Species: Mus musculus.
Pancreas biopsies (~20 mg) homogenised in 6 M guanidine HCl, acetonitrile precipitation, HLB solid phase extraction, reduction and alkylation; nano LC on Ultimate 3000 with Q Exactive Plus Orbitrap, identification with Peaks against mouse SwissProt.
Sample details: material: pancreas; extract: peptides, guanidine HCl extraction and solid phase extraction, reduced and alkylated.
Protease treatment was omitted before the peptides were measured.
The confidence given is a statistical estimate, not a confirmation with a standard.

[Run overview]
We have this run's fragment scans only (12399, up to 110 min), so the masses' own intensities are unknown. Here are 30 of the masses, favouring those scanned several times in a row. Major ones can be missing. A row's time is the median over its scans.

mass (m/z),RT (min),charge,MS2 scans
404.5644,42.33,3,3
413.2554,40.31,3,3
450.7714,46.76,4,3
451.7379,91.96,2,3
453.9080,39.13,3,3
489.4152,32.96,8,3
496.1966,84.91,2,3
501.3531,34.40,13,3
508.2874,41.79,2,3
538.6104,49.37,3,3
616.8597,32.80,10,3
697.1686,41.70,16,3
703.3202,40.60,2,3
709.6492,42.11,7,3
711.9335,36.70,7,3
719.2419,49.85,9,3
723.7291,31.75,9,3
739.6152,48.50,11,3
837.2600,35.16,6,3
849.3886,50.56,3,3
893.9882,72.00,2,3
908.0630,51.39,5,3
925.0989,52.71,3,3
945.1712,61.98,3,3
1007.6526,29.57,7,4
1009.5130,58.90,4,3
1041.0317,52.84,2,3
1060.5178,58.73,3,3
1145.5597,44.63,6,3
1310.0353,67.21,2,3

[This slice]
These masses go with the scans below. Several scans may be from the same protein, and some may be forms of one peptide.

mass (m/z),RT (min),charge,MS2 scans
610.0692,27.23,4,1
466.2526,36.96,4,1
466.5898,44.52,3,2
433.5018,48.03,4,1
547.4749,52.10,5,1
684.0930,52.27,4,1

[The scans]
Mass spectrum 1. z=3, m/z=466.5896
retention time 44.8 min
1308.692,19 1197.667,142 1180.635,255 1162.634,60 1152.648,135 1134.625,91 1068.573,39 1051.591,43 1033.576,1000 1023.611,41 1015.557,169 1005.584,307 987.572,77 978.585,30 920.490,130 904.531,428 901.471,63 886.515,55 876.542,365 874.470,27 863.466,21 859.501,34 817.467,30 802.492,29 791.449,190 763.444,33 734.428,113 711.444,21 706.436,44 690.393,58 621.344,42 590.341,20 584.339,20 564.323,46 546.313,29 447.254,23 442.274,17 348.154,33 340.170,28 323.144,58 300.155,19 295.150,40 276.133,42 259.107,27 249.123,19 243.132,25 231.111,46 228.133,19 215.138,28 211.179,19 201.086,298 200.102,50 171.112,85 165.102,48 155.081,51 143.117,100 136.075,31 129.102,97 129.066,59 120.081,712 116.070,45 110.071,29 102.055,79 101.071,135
Ions assigned: b11 at 1033.576, imm(F) at 120.081, b10 at 904.531, a10 at 876.542, a11 at 1005.584, y2-17 at 201.086, b12 at 1180.635, b9 at 791.449, b11-18 at 1015.557, a2 at 101.071, a12 at 1152.648, b8 at 734.428, int(LG-28) at 143.117, int(LG) at 171.112, imm(E) at 102.055, b12-18 at 1162.634, b2 at 129.066, b4 at 323.144, b10-18 at 886.515, y2-18 at 200.102, b6 at 564.323, a8 at 706.436, int(FQ) at 276.133, b7 at 621.344, a4 at 295.150, y3-17 at 348.154, imm(H) at 110.071, b6-18 at 546.313, int(LE-28) at 215.138, int(LE) at 243.132, int(GLG) at 228.133, int(GLE) at 300.155, b13 at 1308.692
Interpretation: AGGHKLGLGLEFQA
Confidence: strong

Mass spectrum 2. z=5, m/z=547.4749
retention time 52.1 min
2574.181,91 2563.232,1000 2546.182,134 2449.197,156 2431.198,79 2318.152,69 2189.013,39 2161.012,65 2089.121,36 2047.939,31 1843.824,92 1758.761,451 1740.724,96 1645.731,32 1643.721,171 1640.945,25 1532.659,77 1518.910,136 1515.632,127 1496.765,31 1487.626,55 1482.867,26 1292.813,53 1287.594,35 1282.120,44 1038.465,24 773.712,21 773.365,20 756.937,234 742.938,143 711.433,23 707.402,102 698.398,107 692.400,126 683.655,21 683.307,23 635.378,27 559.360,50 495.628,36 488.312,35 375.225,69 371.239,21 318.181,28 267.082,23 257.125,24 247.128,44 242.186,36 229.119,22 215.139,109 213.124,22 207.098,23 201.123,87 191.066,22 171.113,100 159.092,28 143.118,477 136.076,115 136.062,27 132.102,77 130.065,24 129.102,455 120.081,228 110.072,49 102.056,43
Ions assigned: y20 at 2563.232, a2 at 143.118, imm(F) at 120.081, y19 at 2449.197, y20-17 at 2546.182, y6 at 692.400, imm(Y) at 136.076, b2 at 171.113, y19-18 at 2431.198, y18 at 2318.152, y3 at 375.225, y2 at 247.128, y20(2+) at 1282.120, int(IK) at 242.186, y4 at 488.312, int(IGF) at 318.181, y5 at 635.378, y2-18 at 229.119
Interpretation: GLNMC[Carbamidomethyl]RQC[Carbamidomethyl]FRQYAKDIGFIKLD
Confidence: strong

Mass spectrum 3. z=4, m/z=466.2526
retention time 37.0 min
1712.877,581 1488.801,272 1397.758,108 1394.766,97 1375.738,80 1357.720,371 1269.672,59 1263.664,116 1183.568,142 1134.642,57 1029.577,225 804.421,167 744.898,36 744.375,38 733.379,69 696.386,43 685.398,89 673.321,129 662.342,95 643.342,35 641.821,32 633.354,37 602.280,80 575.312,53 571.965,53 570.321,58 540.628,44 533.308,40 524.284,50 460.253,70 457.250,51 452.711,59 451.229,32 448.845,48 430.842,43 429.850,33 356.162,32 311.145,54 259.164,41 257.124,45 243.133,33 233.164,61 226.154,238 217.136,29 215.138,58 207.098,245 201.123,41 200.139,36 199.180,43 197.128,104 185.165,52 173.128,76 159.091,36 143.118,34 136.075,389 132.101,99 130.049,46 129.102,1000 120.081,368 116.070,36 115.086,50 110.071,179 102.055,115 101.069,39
Ions assigned: b16-18 at 1712.877, imm(Y) at 136.075, y14 at 1488.801, y10 at 1029.577, y8 at 804.421, y12 at 1263.664, a1 at 102.055, y1 at 132.101, y6 at 662.342, int(PKYAPK) at 685.398, int(PKYA) at 460.253, y7 at 733.379, b12-18 at 1269.672, a2 at 215.138, y5 at 575.312, y15(3+) at 540.628, y13(2+) at 696.386, b6-18 at 744.375, y14(2+) at 744.898, b2 at 243.133, b3-18 at 356.162
Interpretation: ELMPKYAPKAASARTDL
Confidence: very strong

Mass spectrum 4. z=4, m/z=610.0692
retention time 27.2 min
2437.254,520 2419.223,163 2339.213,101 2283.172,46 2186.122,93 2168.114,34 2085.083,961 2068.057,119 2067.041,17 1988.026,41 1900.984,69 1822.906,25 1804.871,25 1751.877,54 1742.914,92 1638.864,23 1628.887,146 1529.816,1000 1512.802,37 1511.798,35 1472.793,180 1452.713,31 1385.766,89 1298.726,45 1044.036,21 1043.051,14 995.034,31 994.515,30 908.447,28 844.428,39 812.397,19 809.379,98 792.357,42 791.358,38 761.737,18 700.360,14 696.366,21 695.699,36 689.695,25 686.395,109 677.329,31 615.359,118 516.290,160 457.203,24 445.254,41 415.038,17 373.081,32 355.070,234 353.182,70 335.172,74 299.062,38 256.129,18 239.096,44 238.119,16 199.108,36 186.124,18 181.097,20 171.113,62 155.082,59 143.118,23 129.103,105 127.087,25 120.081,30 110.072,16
Ions assigned: none made
Interpretation: unassigned

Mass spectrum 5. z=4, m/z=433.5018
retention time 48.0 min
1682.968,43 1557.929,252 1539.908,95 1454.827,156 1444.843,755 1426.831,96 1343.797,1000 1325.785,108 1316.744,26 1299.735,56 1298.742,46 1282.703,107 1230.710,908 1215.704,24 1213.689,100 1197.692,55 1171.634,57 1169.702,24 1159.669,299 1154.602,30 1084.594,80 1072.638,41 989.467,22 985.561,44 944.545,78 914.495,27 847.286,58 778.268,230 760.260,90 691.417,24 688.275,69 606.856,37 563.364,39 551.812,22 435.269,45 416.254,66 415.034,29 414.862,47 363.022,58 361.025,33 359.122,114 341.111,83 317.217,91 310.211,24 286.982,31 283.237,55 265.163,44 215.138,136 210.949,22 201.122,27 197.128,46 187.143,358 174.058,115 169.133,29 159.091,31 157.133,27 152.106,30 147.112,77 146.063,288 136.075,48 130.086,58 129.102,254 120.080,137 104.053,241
Ions assigned: y12 at 1343.797, y11 at 1230.710, y13 at 1444.843, int(LT-28) at 187.143, y10 at 1159.669, a1 at 146.063, y1-18 at 129.102, y14 at 1557.929, imm(M) at 104.053, int(LT) at 215.138, b1 at 174.058, y12-18 at 1325.785, b11-17 at 1282.703, y11-17 at 1213.689, y13-18 at 1426.831, y14-18 at 1539.908, y3 at 317.217, y8 at 944.545, y1 at 147.112, y1-17 at 130.086, b11 at 1299.735, int(LT-18) at 197.128, y9 at 1072.638, y11-18(2+) at 606.856
Interpretation: [Acetyl]-MLTLASKLKRDDGLK
Confidence: very strong

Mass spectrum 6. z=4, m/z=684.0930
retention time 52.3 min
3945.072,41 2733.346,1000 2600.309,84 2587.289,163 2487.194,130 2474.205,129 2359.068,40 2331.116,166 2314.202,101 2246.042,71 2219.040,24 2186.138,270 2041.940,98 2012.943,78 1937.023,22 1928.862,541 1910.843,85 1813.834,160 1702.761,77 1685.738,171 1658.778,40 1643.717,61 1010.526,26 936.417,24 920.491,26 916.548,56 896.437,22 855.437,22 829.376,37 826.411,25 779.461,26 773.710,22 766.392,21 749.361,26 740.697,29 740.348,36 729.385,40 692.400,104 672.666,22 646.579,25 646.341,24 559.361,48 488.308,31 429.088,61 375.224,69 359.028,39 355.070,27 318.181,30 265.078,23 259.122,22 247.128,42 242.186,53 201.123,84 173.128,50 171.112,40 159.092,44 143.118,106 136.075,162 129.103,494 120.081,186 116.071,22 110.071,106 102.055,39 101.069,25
The same neutral mass as scan 2, at another charge and at about the same time. The peaks in common include that scan's b2, y2, y3, y4 and y6.
Ions assigned: precursor at 2733.346, b15 at 1928.862, imm(F) at 120.081, b13 at 1685.738, imm(Y) at 136.075, b14 at 1813.834, b20 at 2487.194, a2 at 143.118, y6 at 692.400, b16 at 2041.940, b15-18 at 1910.843, b21 at 2600.309, b18 at 2246.042, y3 at 375.224, y2 at 247.128, b2 at 171.112, y4 at 488.308, int(IGF) at 318.181, b18(3+) at 749.361, y8 at 920.491
Interpretation: GLNMC[Carbamidomethyl]RQC[Carbamidomethyl]FRQYAKDIGFIKLD
Confidence: strong

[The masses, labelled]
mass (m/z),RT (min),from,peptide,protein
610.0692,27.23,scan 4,no label,-
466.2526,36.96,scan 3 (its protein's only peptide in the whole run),ELMPKYAPKAASARTDL,Manf (rests on one peptide)
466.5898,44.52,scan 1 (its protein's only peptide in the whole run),AGGHKLGLGLEFQA,Vdac1 (rests on one peptide)
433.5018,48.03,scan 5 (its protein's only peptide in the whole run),[Acetyl]-MLTLASKLKRDDGLK,Ube2f (rests on one peptide)
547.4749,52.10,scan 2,GLNMC[Carbamidomethyl]RQC[Carbamidomethyl]FRQYAKDIGFIKLD,Rps29
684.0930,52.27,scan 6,GLNMC[Carbamidomethyl]RQC[Carbamidomethyl]FRQYAKDIGFIKLD,Rps29